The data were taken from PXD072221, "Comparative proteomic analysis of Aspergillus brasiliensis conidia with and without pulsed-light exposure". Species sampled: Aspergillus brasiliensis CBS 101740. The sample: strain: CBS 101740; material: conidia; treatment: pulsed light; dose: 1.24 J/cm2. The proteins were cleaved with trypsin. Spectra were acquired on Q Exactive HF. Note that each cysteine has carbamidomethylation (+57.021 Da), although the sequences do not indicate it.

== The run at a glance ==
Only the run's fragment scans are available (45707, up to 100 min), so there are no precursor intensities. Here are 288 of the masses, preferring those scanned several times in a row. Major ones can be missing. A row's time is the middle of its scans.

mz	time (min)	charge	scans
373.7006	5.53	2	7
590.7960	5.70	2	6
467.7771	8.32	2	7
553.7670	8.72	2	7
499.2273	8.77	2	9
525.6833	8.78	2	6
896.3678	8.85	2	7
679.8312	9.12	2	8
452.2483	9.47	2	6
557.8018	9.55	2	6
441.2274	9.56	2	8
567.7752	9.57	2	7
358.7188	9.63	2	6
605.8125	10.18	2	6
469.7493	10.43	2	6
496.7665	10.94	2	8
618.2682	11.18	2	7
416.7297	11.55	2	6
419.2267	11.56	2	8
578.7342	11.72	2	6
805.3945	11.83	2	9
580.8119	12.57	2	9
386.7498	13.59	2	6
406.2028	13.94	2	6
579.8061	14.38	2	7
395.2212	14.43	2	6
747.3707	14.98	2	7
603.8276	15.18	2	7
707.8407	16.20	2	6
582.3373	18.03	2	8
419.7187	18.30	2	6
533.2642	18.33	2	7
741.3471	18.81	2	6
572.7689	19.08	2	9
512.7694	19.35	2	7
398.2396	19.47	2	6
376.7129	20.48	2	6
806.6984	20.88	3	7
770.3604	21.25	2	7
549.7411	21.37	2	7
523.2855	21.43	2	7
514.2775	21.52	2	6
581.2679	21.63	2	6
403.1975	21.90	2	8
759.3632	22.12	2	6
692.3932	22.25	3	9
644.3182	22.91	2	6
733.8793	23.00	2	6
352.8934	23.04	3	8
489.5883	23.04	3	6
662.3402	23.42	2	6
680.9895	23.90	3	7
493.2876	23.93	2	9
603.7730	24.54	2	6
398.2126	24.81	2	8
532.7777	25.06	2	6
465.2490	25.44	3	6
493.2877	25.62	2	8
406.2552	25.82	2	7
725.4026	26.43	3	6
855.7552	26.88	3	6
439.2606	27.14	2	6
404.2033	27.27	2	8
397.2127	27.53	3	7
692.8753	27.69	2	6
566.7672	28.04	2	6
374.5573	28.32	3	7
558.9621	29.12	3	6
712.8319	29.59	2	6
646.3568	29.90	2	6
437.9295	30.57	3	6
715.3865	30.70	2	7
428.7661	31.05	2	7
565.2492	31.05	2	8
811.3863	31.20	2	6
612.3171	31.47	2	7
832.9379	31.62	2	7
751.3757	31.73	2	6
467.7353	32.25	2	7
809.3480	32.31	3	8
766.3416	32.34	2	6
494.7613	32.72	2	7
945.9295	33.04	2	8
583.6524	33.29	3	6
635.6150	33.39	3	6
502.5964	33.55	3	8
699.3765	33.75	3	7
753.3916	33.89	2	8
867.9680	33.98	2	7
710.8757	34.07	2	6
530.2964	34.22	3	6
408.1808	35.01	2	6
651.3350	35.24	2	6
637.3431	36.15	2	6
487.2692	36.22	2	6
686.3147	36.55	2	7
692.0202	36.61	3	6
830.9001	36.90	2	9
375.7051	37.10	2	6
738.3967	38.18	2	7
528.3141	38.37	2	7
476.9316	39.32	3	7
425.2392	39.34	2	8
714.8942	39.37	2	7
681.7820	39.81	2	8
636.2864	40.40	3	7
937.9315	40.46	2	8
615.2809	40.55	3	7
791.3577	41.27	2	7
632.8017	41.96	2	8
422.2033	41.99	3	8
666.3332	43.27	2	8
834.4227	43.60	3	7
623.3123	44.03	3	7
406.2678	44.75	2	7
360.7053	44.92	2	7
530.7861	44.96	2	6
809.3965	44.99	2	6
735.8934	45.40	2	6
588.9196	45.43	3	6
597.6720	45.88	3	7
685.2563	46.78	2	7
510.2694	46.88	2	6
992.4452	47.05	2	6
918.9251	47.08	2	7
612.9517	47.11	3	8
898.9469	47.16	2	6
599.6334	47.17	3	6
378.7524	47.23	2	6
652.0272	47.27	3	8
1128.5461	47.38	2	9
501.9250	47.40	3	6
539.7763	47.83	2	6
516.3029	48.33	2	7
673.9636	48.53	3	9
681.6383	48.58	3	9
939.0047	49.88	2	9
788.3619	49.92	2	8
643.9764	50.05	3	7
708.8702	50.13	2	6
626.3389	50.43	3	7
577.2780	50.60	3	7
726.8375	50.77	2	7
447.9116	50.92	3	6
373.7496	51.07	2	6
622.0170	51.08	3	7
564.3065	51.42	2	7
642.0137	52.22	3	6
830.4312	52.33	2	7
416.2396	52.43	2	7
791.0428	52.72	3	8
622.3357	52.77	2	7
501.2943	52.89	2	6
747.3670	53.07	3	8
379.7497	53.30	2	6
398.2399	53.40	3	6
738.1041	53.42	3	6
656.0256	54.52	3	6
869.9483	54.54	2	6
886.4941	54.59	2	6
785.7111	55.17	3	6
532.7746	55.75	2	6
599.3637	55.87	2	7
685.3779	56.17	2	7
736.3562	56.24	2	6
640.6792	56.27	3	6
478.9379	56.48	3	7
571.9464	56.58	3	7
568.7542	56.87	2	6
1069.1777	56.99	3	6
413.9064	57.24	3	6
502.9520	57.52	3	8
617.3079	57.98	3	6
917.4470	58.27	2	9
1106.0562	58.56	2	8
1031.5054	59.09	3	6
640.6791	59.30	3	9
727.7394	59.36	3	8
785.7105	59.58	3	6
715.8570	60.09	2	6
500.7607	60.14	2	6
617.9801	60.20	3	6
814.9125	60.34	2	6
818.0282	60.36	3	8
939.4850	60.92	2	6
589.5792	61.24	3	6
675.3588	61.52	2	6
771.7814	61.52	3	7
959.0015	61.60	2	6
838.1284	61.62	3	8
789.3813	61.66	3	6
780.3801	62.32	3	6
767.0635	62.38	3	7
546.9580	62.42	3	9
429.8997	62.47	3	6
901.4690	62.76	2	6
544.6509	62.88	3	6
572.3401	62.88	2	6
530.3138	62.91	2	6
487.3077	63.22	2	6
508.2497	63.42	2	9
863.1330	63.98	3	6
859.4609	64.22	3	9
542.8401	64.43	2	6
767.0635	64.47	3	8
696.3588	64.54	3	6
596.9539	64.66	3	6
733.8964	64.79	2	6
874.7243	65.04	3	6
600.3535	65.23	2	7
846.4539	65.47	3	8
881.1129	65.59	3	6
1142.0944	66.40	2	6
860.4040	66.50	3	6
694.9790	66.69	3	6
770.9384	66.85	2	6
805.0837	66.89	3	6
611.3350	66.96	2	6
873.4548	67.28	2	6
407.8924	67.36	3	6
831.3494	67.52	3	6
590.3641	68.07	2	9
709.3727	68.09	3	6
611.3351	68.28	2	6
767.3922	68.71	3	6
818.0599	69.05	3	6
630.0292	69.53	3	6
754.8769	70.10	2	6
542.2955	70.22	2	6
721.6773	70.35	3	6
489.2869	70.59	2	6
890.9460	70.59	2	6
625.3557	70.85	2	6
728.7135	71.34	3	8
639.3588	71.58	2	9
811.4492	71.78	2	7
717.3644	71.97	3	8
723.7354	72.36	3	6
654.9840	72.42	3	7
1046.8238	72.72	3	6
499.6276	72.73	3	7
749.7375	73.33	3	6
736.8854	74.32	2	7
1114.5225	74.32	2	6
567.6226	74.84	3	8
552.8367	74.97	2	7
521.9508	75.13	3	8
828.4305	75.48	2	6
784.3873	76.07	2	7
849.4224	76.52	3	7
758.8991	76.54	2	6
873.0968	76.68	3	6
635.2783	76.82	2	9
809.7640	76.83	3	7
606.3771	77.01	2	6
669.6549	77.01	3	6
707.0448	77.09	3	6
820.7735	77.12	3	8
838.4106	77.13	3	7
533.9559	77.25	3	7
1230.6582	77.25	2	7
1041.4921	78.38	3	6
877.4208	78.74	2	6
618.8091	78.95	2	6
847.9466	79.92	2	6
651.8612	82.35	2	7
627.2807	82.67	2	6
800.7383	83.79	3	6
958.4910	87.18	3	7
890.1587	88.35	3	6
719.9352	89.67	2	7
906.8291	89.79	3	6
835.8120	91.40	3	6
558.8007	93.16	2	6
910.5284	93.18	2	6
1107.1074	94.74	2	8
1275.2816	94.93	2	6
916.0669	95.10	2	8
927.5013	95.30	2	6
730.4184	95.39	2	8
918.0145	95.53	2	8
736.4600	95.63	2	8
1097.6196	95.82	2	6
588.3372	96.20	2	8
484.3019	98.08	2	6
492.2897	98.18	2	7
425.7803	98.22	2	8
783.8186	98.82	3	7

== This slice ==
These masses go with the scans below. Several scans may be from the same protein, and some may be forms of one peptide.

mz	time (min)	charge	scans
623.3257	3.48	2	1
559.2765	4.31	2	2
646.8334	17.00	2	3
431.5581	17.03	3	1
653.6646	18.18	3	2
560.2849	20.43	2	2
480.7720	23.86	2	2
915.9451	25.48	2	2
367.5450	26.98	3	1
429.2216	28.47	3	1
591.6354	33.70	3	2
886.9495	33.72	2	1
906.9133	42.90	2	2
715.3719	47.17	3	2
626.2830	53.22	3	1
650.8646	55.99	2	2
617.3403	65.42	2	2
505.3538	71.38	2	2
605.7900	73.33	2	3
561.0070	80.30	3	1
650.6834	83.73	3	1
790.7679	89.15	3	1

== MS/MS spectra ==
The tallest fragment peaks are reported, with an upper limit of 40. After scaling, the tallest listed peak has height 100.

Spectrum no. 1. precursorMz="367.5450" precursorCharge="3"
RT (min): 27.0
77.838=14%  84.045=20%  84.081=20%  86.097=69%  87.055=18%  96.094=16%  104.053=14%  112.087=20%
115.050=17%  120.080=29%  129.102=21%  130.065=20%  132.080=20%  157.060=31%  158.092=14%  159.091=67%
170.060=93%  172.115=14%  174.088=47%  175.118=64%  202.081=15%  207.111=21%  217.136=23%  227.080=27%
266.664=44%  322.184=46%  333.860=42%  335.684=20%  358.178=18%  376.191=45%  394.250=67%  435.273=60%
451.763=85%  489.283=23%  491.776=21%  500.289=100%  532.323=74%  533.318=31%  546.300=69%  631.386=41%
Ions assigned: 175.12 (y1 +R), 322.18 (y2 +F), 435.27 (y3 +I), 631.39 (y5 +PV), 394.25 (y6^2+ +R), 451.76 (y7^2+ +D), 500.29 (y8^2+ +P), 333.86 (y8^3+), 158.09 (y1-NH3), 491.78 (y8-NH3^2+), 86.10 (L/I immonium), 112.09 (R-NH3 immonium), 120.08 (F immonium)
Call: TPDRPVIFR (confidence 0.99)

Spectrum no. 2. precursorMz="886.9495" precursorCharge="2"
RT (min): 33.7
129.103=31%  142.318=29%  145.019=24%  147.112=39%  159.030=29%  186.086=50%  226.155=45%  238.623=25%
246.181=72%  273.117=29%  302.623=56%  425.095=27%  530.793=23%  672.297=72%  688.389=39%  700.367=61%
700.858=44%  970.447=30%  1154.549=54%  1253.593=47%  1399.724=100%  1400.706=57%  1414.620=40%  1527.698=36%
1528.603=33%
Ions assigned: 147.11 (y1 +K), 246.18 (y2 +V), 688.39 (y6), 1399.72 (y12), 700.37 (y12^2+), 186.09 (b2 +AN), 273.12 (b3 +S), 672.30 (b12^2+), 1414.62 (b13 +A), 1527.70 (b14 +L), 129.10 (y1-H2O), 226.16 (PK internal)
Call: ANSTPKEELDEEALVK (confidence 0.99)

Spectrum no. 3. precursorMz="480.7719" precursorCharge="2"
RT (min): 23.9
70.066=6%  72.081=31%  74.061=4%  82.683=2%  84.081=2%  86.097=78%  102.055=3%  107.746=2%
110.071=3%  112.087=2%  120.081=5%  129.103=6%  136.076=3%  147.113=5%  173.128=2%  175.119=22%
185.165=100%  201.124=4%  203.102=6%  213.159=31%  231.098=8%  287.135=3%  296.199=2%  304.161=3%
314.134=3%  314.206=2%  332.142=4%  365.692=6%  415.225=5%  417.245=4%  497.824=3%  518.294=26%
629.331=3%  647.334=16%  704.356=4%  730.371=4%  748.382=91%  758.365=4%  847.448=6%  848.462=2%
Ions assigned: 175.12 (y1 +R), 304.16 (y2 +E), 417.25 (y3 +I), 518.29 (y4 +T), 647.33 (y5 +E), 748.38 (y6 +T), 847.45 (y7 +V), 213.16 (b2 +LV), 314.21 (b3 +T), 287.14 (y2-NH3), 730.37 (y6-H2O), 365.69 (y6-H2O^2+), 415.23 (y7-H2O^2+), 296.20 (b3-H2O), 185.17 (a2), 173.13 (VT-CO internal), 201.12 (VT internal), 203.10 (TE-CO internal), 231.10 (TE internal), 314.13 (TET-H2O internal), 332.14 (TET internal), 72.08 (V immonium), 74.06 (T immonium), 86.10 (L/I immonium), 102.06 (E immonium), 112.09 (R-NH3 immonium)
Call: LVTETIER (confidence 0.99)

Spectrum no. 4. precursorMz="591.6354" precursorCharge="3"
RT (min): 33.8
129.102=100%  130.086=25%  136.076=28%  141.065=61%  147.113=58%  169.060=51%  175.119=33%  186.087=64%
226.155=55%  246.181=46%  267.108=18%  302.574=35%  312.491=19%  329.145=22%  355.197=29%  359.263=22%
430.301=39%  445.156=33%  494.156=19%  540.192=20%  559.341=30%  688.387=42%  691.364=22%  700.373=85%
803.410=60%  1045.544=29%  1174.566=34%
Same neutral mass as scan 2, at another charge and at about the same time. Shared peaks include that scan's b2, y1, y2, y6 and y12^2+.
Ions assigned: 147.11 (y1 +K), 246.18 (y2 +V), 359.26 (y3 +L), 430.30 (y4 +A), 559.34 (y5 +E), 688.39 (y6 +E), 803.41 (y7 +D), 1045.54 (y9 +EL), 1174.57 (y10 +E), 700.37 (y12^2+ +PK), 186.09 (b2 +AN), 129.10 (y1-H2O), 130.09 (y1-NH3), 691.36 (y12-H2O^2+), 169.06 (b2-NH3), 226.16 (PK internal), 355.20 (PKE internal), 445.16 (DEEA internal)
Call: ANSTPKEELDEEALVK (confidence 0.99)

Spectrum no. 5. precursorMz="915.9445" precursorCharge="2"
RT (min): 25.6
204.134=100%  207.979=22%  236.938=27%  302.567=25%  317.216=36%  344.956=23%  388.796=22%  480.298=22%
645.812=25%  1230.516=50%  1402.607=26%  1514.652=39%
Ions assigned: 204.13 (y2 +GK), 317.22 (y3 +I), 1230.52 (b11), 1514.65 (b14 +GNL)
Call: VNSEGEVRDEDGNLIGK (confidence 0.60)

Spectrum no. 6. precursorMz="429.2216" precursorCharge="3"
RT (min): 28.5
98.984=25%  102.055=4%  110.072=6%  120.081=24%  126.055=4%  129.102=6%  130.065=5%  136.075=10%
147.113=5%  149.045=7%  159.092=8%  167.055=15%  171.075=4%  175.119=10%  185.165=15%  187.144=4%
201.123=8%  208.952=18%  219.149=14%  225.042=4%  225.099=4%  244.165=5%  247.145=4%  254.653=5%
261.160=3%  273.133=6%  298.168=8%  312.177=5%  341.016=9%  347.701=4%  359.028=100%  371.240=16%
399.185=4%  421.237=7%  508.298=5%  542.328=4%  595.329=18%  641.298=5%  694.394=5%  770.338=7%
Ions assigned: 175.12 (y1 +R), 371.24 (y3 +PV), 508.30 (y4 +H), 254.65 (y4^2+), 595.33 (y5 +S), 298.17 (y5^2+), 694.39 (y6 +V), 347.70 (y6^2+), 421.24 (y7^2+ +F), 102.06 (a1), 110.07 (H immonium), 120.08 (F immonium)
Call: ESDIFVSHPVR (confidence 0.99)

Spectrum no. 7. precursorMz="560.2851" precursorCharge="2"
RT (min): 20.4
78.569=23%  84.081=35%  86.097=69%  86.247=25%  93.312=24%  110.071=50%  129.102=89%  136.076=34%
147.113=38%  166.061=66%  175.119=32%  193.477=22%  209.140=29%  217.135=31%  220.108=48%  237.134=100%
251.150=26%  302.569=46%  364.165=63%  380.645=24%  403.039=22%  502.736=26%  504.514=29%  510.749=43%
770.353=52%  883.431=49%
Ions assigned: none made
Call: unassigned

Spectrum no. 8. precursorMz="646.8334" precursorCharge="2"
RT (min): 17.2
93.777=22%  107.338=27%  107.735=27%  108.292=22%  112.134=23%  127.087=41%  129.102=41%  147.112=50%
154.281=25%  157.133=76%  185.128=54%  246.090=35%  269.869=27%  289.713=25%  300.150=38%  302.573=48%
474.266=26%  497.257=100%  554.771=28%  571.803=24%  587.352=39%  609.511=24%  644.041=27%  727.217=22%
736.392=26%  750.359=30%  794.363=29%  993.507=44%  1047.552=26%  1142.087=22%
Ions assigned: 147.11 (y1 +K), 474.27 (y5), 587.35 (y6 +I), 993.51 (y10), 497.26 (y10^2+), 554.77 (y11^2+ +D), 185.13 (b2 +AL), 129.10 (y1-H2O), 157.13 (a2)
Call: ALDPDGHIAANAK (confidence 0.90)

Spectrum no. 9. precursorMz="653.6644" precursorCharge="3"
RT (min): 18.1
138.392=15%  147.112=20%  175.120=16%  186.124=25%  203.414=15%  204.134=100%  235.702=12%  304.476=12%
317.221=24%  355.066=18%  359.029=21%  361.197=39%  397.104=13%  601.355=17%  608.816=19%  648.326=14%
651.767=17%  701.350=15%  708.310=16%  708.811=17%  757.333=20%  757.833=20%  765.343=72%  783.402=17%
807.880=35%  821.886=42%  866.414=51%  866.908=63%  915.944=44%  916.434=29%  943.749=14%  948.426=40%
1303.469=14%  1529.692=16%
Ions assigned: 147.11 (y1 +K), 204.13 (y2 +G), 317.22 (y3 +I), 701.35 (y13^2+), 866.41 (y16^2+ +NSE), 915.94 (y17^2+ +V), 1529.69 (b14), 765.34 (b14^2+), 821.89 (b15^2+ +L), 186.12 (y2-H2O)
Call: KVNSEGEVRDEDGNLIGK (confidence 0.99)

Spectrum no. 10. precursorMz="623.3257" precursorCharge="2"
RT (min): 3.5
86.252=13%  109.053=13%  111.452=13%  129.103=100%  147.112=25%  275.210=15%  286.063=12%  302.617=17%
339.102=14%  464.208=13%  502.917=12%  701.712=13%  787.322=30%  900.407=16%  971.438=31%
Ions assigned: 147.11 (y1 +K), 275.21 (y2 +K), 787.32 (b6), 900.41 (b7 +L), 971.44 (b8 +A), 129.10 (y1-H2O)
Call: REEENELAKK (confidence 0.90)

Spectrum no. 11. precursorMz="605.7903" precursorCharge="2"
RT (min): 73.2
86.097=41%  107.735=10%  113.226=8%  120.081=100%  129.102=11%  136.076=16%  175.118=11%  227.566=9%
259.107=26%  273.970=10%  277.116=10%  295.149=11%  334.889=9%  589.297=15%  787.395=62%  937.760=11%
Ions assigned: 175.12 (y1 +R), 589.30 (y5), 295.15 (y5^2+), 787.40 (y7 +PT), 277.12 (b2 +[Acetyl]-SF), 259.11 (b2-H2O), 120.08 (F immonium)
Call: [Acetyl]-SFFPTPTSER (confidence 0.90)

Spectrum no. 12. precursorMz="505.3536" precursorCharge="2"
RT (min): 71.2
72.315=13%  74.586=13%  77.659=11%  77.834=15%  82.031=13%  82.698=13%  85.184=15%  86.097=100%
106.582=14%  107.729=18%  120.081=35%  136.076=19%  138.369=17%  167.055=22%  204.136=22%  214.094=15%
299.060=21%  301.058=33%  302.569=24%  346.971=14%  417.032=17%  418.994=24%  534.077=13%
Ions assigned: none made
Call: unknown

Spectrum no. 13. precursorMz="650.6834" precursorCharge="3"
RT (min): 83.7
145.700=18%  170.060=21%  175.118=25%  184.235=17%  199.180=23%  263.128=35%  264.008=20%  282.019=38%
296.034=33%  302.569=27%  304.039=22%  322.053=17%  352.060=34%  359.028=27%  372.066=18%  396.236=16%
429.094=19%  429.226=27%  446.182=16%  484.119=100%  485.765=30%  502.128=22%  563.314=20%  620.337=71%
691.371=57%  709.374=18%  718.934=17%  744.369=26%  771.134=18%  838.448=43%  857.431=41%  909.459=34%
Ions assigned: 175.12 (y1 +R), 563.31 (y5), 620.34 (y6 +G), 691.37 (y7 +A), 838.45 (y8 +F), 744.37 (b7), 857.43 (b8 +L)
Call: M[Oxidation]SPPTTLLLAAFAGSSITR (confidence 0.90)

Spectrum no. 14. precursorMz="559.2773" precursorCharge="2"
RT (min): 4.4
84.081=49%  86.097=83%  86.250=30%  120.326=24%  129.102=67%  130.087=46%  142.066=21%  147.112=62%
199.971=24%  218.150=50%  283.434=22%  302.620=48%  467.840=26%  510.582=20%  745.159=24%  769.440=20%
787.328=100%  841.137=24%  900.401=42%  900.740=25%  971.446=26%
Against scan 10, the neutral mass is about 128.10 Da lighter. Recurring here: that scan's b6, b7, b8 and y1.
Ions assigned: 147.11 (y1 +K), 218.15 (y2 +A), 787.33 (b6), 900.40 (b7 +L), 971.45 (b8 +A), 129.10 (y1-H2O), 130.09 (y1-NH3), 84.08 (K-NH3 immonium), 86.10 (L/I immonium)
Call: REEENELAK (confidence 0.90)

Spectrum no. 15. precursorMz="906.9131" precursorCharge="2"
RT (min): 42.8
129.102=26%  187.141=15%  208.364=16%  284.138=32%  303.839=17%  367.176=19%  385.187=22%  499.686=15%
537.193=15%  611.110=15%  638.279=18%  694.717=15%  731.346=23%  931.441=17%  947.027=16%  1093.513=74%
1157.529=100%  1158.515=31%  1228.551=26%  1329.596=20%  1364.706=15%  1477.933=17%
Ions assigned: 731.35 (y7), 931.44 (y9 +EA), 1157.53 (y11 +PE), 1228.55 (y12 +A), 1329.60 (y13 +T), 638.28 (b6-H2O), 367.18 (PWT-H2O internal), 385.19 (PWT internal)
Call: AEPWTAPEEAPSPM[Oxidation]AGR (confidence 0.90)

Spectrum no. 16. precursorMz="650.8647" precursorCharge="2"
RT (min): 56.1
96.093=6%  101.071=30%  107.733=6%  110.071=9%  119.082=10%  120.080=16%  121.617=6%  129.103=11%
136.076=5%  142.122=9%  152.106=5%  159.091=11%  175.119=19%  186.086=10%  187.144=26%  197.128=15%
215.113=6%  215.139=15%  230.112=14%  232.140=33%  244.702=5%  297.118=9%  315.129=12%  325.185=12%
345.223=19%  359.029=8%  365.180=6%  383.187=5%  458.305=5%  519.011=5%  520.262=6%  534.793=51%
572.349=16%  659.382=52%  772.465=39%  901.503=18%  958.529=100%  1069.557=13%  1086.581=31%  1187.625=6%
Ions assigned: 175.12 (y1 +R), 232.14 (y2 +G), 345.22 (y3 +I), 458.31 (y4 +L), 572.35 (y5 +N), 659.38 (y6 +S), 772.47 (y7 +L), 901.50 (y8 +E), 958.53 (y9 +G), 1086.58 (y10 +Q), 1187.63 (y11 +T), 215.14 (b2 +LT), 215.11 (y2-NH3), 1069.56 (y10-NH3), 534.79 (y10-H2O^2+), 197.13 (b2-H2O), 325.19 (b3-H2O), 383.19 (b4-NH3), 187.14 (a2), 186.09 (QG internal), 230.11 (TQ internal), 297.12 (QGE-H2O internal), 315.13 (QGE internal), 101.07 (Q immonium)
Call: LTQGELSNLIGR (confidence 0.99)

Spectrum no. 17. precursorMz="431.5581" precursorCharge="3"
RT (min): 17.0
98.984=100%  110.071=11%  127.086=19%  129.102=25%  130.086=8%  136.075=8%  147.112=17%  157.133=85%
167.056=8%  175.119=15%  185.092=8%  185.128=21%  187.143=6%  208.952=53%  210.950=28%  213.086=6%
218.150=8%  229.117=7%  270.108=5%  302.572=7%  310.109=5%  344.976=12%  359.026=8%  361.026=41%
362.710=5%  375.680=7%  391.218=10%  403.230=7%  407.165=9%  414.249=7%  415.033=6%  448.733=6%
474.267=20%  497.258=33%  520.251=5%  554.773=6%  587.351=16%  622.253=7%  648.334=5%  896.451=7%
The same neutral mass as scan 8, in a different charge state and at about the same time. The peaks in common include that scan's b2, y1, y5, y6, y10^2+ and y11^2+.
Ions assigned: 147.11 (y1 +K), 218.15 (y2 +A), 403.23 (y4 +AN), 474.27 (y5 +A), 587.35 (y6 +I), 362.71 (y7^2+ +H), 391.22 (y8^2+ +G), 896.45 (y9 +D), 448.73 (y9^2+), 497.26 (y10^2+ +P), 554.77 (y11^2+ +D), 185.13 (b2 +AL), 129.10 (y1-H2O), 130.09 (y1-NH3), 157.13 (a2), 270.11 (PDG internal), 407.17 (PDGH internal), 520.25 (PDGHI internal), 110.07 (H immonium)
Call: ALDPDGHIAANAK (confidence 0.99)

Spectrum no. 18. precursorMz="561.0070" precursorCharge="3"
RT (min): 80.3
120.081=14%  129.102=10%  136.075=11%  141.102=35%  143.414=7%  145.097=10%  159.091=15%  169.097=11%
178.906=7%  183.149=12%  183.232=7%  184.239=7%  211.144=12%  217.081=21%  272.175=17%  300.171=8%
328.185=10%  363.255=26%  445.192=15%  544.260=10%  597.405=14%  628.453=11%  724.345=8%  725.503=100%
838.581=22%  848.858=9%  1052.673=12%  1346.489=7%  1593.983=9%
Ions assigned: 628.45 (y5), 725.50 (y6 +P), 363.26 (y6^2+), 838.58 (y7 +I), 1052.67 (y9 +DV), 300.17 (b2 +LW), 129.10 (y1-H2O), 272.18 (a2), 183.15 (IP-CO internal), 211.14 (IP internal), 217.08 (SE internal), 328.19 (LDV internal), 445.19 (SELD internal), 159.09 (W immonium)
Call: LWSELDVIPIVLRK (confidence 0.90)

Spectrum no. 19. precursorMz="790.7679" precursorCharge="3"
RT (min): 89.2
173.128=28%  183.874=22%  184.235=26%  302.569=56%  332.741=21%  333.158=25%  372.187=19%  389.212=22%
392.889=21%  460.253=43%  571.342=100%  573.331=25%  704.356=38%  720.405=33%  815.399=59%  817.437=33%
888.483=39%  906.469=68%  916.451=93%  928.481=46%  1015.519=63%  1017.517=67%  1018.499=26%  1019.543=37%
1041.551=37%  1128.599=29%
Ions assigned: 571.34 (y5), 815.40 (y7 +ED), 916.45 (y8 +T), 1015.52 (b10), 1128.60 (b11 +L), 173.13 (a2)
Call: SIPFVLDADGLLLVTEDPDLVK as its M+1 isotope (confidence 0.60)

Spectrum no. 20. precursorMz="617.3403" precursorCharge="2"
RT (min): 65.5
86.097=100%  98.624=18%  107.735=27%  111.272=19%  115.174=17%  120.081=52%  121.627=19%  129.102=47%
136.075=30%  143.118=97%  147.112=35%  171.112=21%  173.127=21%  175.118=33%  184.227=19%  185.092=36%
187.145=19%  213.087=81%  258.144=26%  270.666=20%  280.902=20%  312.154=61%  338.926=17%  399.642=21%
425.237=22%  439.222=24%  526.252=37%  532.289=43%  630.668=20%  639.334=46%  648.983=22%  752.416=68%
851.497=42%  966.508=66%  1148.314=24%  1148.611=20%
Ions assigned: 147.11 (y1 +K), 439.22 (y3 +YE), 526.25 (y4 +S), 639.33 (y5 +I), 752.42 (y6 +L), 851.50 (y7 +V), 966.51 (y8 +D), 532.29 (y9^2+ +P), 171.11 (b2 +GI), 129.10 (y1-H2O), 258.14 (y2-H2O), 143.12 (a2), 185.09 (PD-CO internal), 213.09 (PD internal), 312.15 (PDV internal), 425.24 (IPDV internal), 86.10 (L/I immonium), 136.08 (Y immonium)
Call: GIPDVLISYEK (confidence 0.99)

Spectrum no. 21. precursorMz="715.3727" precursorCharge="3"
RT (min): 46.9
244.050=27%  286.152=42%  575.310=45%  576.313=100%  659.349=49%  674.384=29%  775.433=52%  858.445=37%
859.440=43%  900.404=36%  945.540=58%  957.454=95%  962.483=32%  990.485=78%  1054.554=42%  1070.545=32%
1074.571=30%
Ions assigned: 575.31 (y5), 674.38 (y6 +V), 775.43 (y7 +T), 945.54 (y9 +GL), 1074.57 (y10 +E), 286.15 (b2 +ER), 900.40 (b8), 957.45 (b9 +G), 1070.55 (b10 +L), 962.48 (b18-NH3^2+), 990.49 (b19-H2O^2+)
Call: ERPEGPFSGLEGLTVNKEGK (confidence 0.90)

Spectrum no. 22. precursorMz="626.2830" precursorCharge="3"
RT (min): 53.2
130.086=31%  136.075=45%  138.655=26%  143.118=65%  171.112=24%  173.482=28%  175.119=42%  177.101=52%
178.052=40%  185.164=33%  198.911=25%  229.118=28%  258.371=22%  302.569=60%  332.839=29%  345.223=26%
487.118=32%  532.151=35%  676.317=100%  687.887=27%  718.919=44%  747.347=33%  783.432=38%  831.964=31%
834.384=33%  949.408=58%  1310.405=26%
Ions assigned: 175.12 (y1 +R), 345.22 (y3 +IG), 676.32 (y6 +GNC), 747.35 (y7 +A), 834.38 (y8 +S), 949.41 (y9 +D), 171.11 (b2 +AV), 143.12 (a2)
Call: AVDDDGEILDSAGNCIGR (confidence 0.90)

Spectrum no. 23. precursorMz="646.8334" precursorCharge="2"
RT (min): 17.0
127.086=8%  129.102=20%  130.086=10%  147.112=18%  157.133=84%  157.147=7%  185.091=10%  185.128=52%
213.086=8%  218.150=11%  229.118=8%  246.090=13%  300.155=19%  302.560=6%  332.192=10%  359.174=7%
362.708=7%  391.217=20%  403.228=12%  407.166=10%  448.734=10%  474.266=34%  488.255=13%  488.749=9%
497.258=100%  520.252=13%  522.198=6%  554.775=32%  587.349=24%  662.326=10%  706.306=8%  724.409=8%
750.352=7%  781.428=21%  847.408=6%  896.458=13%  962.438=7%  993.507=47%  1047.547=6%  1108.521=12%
Same precursor as scan 8 and at about the same time. Shared peaks include that scan's b2, y1, y5, y6, y10, y10^2+ and y11^2+.
Ions assigned: 147.11 (y1 +K), 218.15 (y2 +A), 332.19 (y3 +N), 403.23 (y4 +A), 474.27 (y5 +A), 587.35 (y6 +I), 724.41 (y7 +H), 362.71 (y7^2+), 781.43 (y8 +G), 391.22 (y8^2+), 896.46 (y9 +D), 448.73 (y9^2+), 993.51 (y10 +P), 497.26 (y10^2+), 554.78 (y11^2+ +D), 185.13 (b2 +AL), 300.16 (b3 +D), 706.31 (b7), 129.10 (y1-H2O), 130.09 (y1-NH3), 488.26 (y10-H2O^2+), 488.75 (y10-NH3^2+), 157.13 (a2), 185.09 (DP-CO internal), 213.09 (DP internal), 229.12 (LD internal), 407.17 (PDGH internal), 520.25 (PDGHI internal)
Call: ALDPDGHIAANAK (confidence 0.99)

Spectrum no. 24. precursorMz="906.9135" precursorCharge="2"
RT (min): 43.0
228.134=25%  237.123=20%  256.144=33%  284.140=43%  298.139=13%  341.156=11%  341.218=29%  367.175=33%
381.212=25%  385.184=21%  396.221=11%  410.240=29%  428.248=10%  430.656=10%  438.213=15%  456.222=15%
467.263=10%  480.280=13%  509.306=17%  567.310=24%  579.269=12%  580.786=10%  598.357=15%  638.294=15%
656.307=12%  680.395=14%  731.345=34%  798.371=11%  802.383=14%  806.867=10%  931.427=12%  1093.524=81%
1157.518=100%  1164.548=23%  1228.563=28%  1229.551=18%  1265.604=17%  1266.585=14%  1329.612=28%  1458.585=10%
Same precursor as scan 15 and at about the same time. Recurring here: that scan's y7, y9, y11, y12 and y13.
Ions assigned: 731.35 (y7), 802.38 (y8 +A), 931.43 (y9 +E), 1157.52 (y11 +PE), 579.27 (y11^2+), 1228.56 (y12 +A), 1329.61 (y13 +T), 806.87 (y15^2+ +PW), 298.14 (b3 +AEP), 656.31 (b6 +WTA), 1266.59 (b12), 1093.52 (y11-CH4SO), 1265.60 (y13-CH4SO), 798.37 (y15-NH3^2+), 638.29 (b6-H2O), 367.18 (PWT-H2O internal), 385.18 (PWT internal), 456.22 (PWTA internal)
Call: AEPWTAPEEAPSPM[Oxidation]AGR (confidence 0.99)

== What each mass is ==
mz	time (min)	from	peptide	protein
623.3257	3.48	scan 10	REEENELAKK	DUF6987 domain-containing protein (A0A1L9UDQ2)
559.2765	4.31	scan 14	REEENELAK	DUF6987 domain-containing protein (A0A1L9UDQ2)
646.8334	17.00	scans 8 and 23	ALDPDGHIAANAK	DUF6987 domain-containing protein (A0A1L9UDQ2)
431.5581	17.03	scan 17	ALDPDGHIAANAK	DUF6987 domain-containing protein (A0A1L9UDQ2)
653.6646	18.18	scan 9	KVNSEGEVRDEDGNLIGK	DUF6987 domain-containing protein (A0A1L9UDQ2)
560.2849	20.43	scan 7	not assigned	-
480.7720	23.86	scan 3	LVTETIER	DUF6987 domain-containing protein (A0A1L9UDQ2)
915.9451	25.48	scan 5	VNSEGEVRDEDGNLIGK (uncertain)	DUF6987 domain-containing protein (A0A1L9UDQ2), if the peptide is right
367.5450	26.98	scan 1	TPDRPVIFR	Uncharacterized protein (A0A1L9UDM2)
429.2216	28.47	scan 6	ESDIFVSHPVR	Uncharacterized protein (A0A1L9UDM2)
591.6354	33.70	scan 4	ANSTPKEELDEEALVK	DUF6987 domain-containing protein (A0A1L9UDQ2)
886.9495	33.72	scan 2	ANSTPKEELDEEALVK	DUF6987 domain-containing protein (A0A1L9UDQ2)
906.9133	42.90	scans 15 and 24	AEPWTAPEEAPSPM[Oxidation]AGR	DUF6987 domain-containing protein (A0A1L9UDQ2)
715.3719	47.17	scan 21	ERPEGPFSGLEGLTVNKEGK	DUF6987 domain-containing protein (A0A1L9UDQ2)
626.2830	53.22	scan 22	AVDDDGEILDSAGNCIGR	DUF6987 domain-containing protein (A0A1L9UDQ2)
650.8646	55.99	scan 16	LTQGELSNLIGR	DUF6987 domain-containing protein (A0A1L9UDQ2)
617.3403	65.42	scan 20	GIPDVLISYEK	Uncharacterized protein (A0A1L9UDM2)
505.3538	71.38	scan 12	not assigned	-
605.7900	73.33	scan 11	[Acetyl]-SFFPTPTSER	CENP-V/GFA domain-containing protein (A0A1L9UKS7)
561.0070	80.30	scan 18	LWSELDVIPIVLRK	Uncharacterized protein (A0A1L9UDM2)
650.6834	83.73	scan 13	M[Oxidation]SPPTTLLLAAFAGSSITR	ATP-dependent (S)-NAD(P)H-hydrate dehydratase (A0A1L9UJJ7)
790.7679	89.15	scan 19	SIPFVLDADGLLLVTEDPDLVK as its M+1 isotope (uncertain)	ATP-dependent (S)-NAD(P)H-hydrate dehydratase (A0A1L9UJJ7), if the peptide is right

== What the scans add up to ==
- Scans 1, 6, 18 and 20: 4 peptides of Uncharacterized protein (ASPBRDRAFT_129606, A0A1L9UDM2). These scans cover residues 129-142, 383-391, 421-431 and 472-482 of its 691 residues.
- Scans 2, 3, 4, 8, 9, 10, 14, 15, 16, 17, 21, 22, 23 and 24: 10 peptides of DUF6987 domain-containing protein (ASPBRDRAFT_130294, A0A1L9UDQ2). These scans cover residues 667-686, 710-774, 821-830, 856-871, 893-905 and 930-937 of its 1026 residues. Scan 5 may belong here too.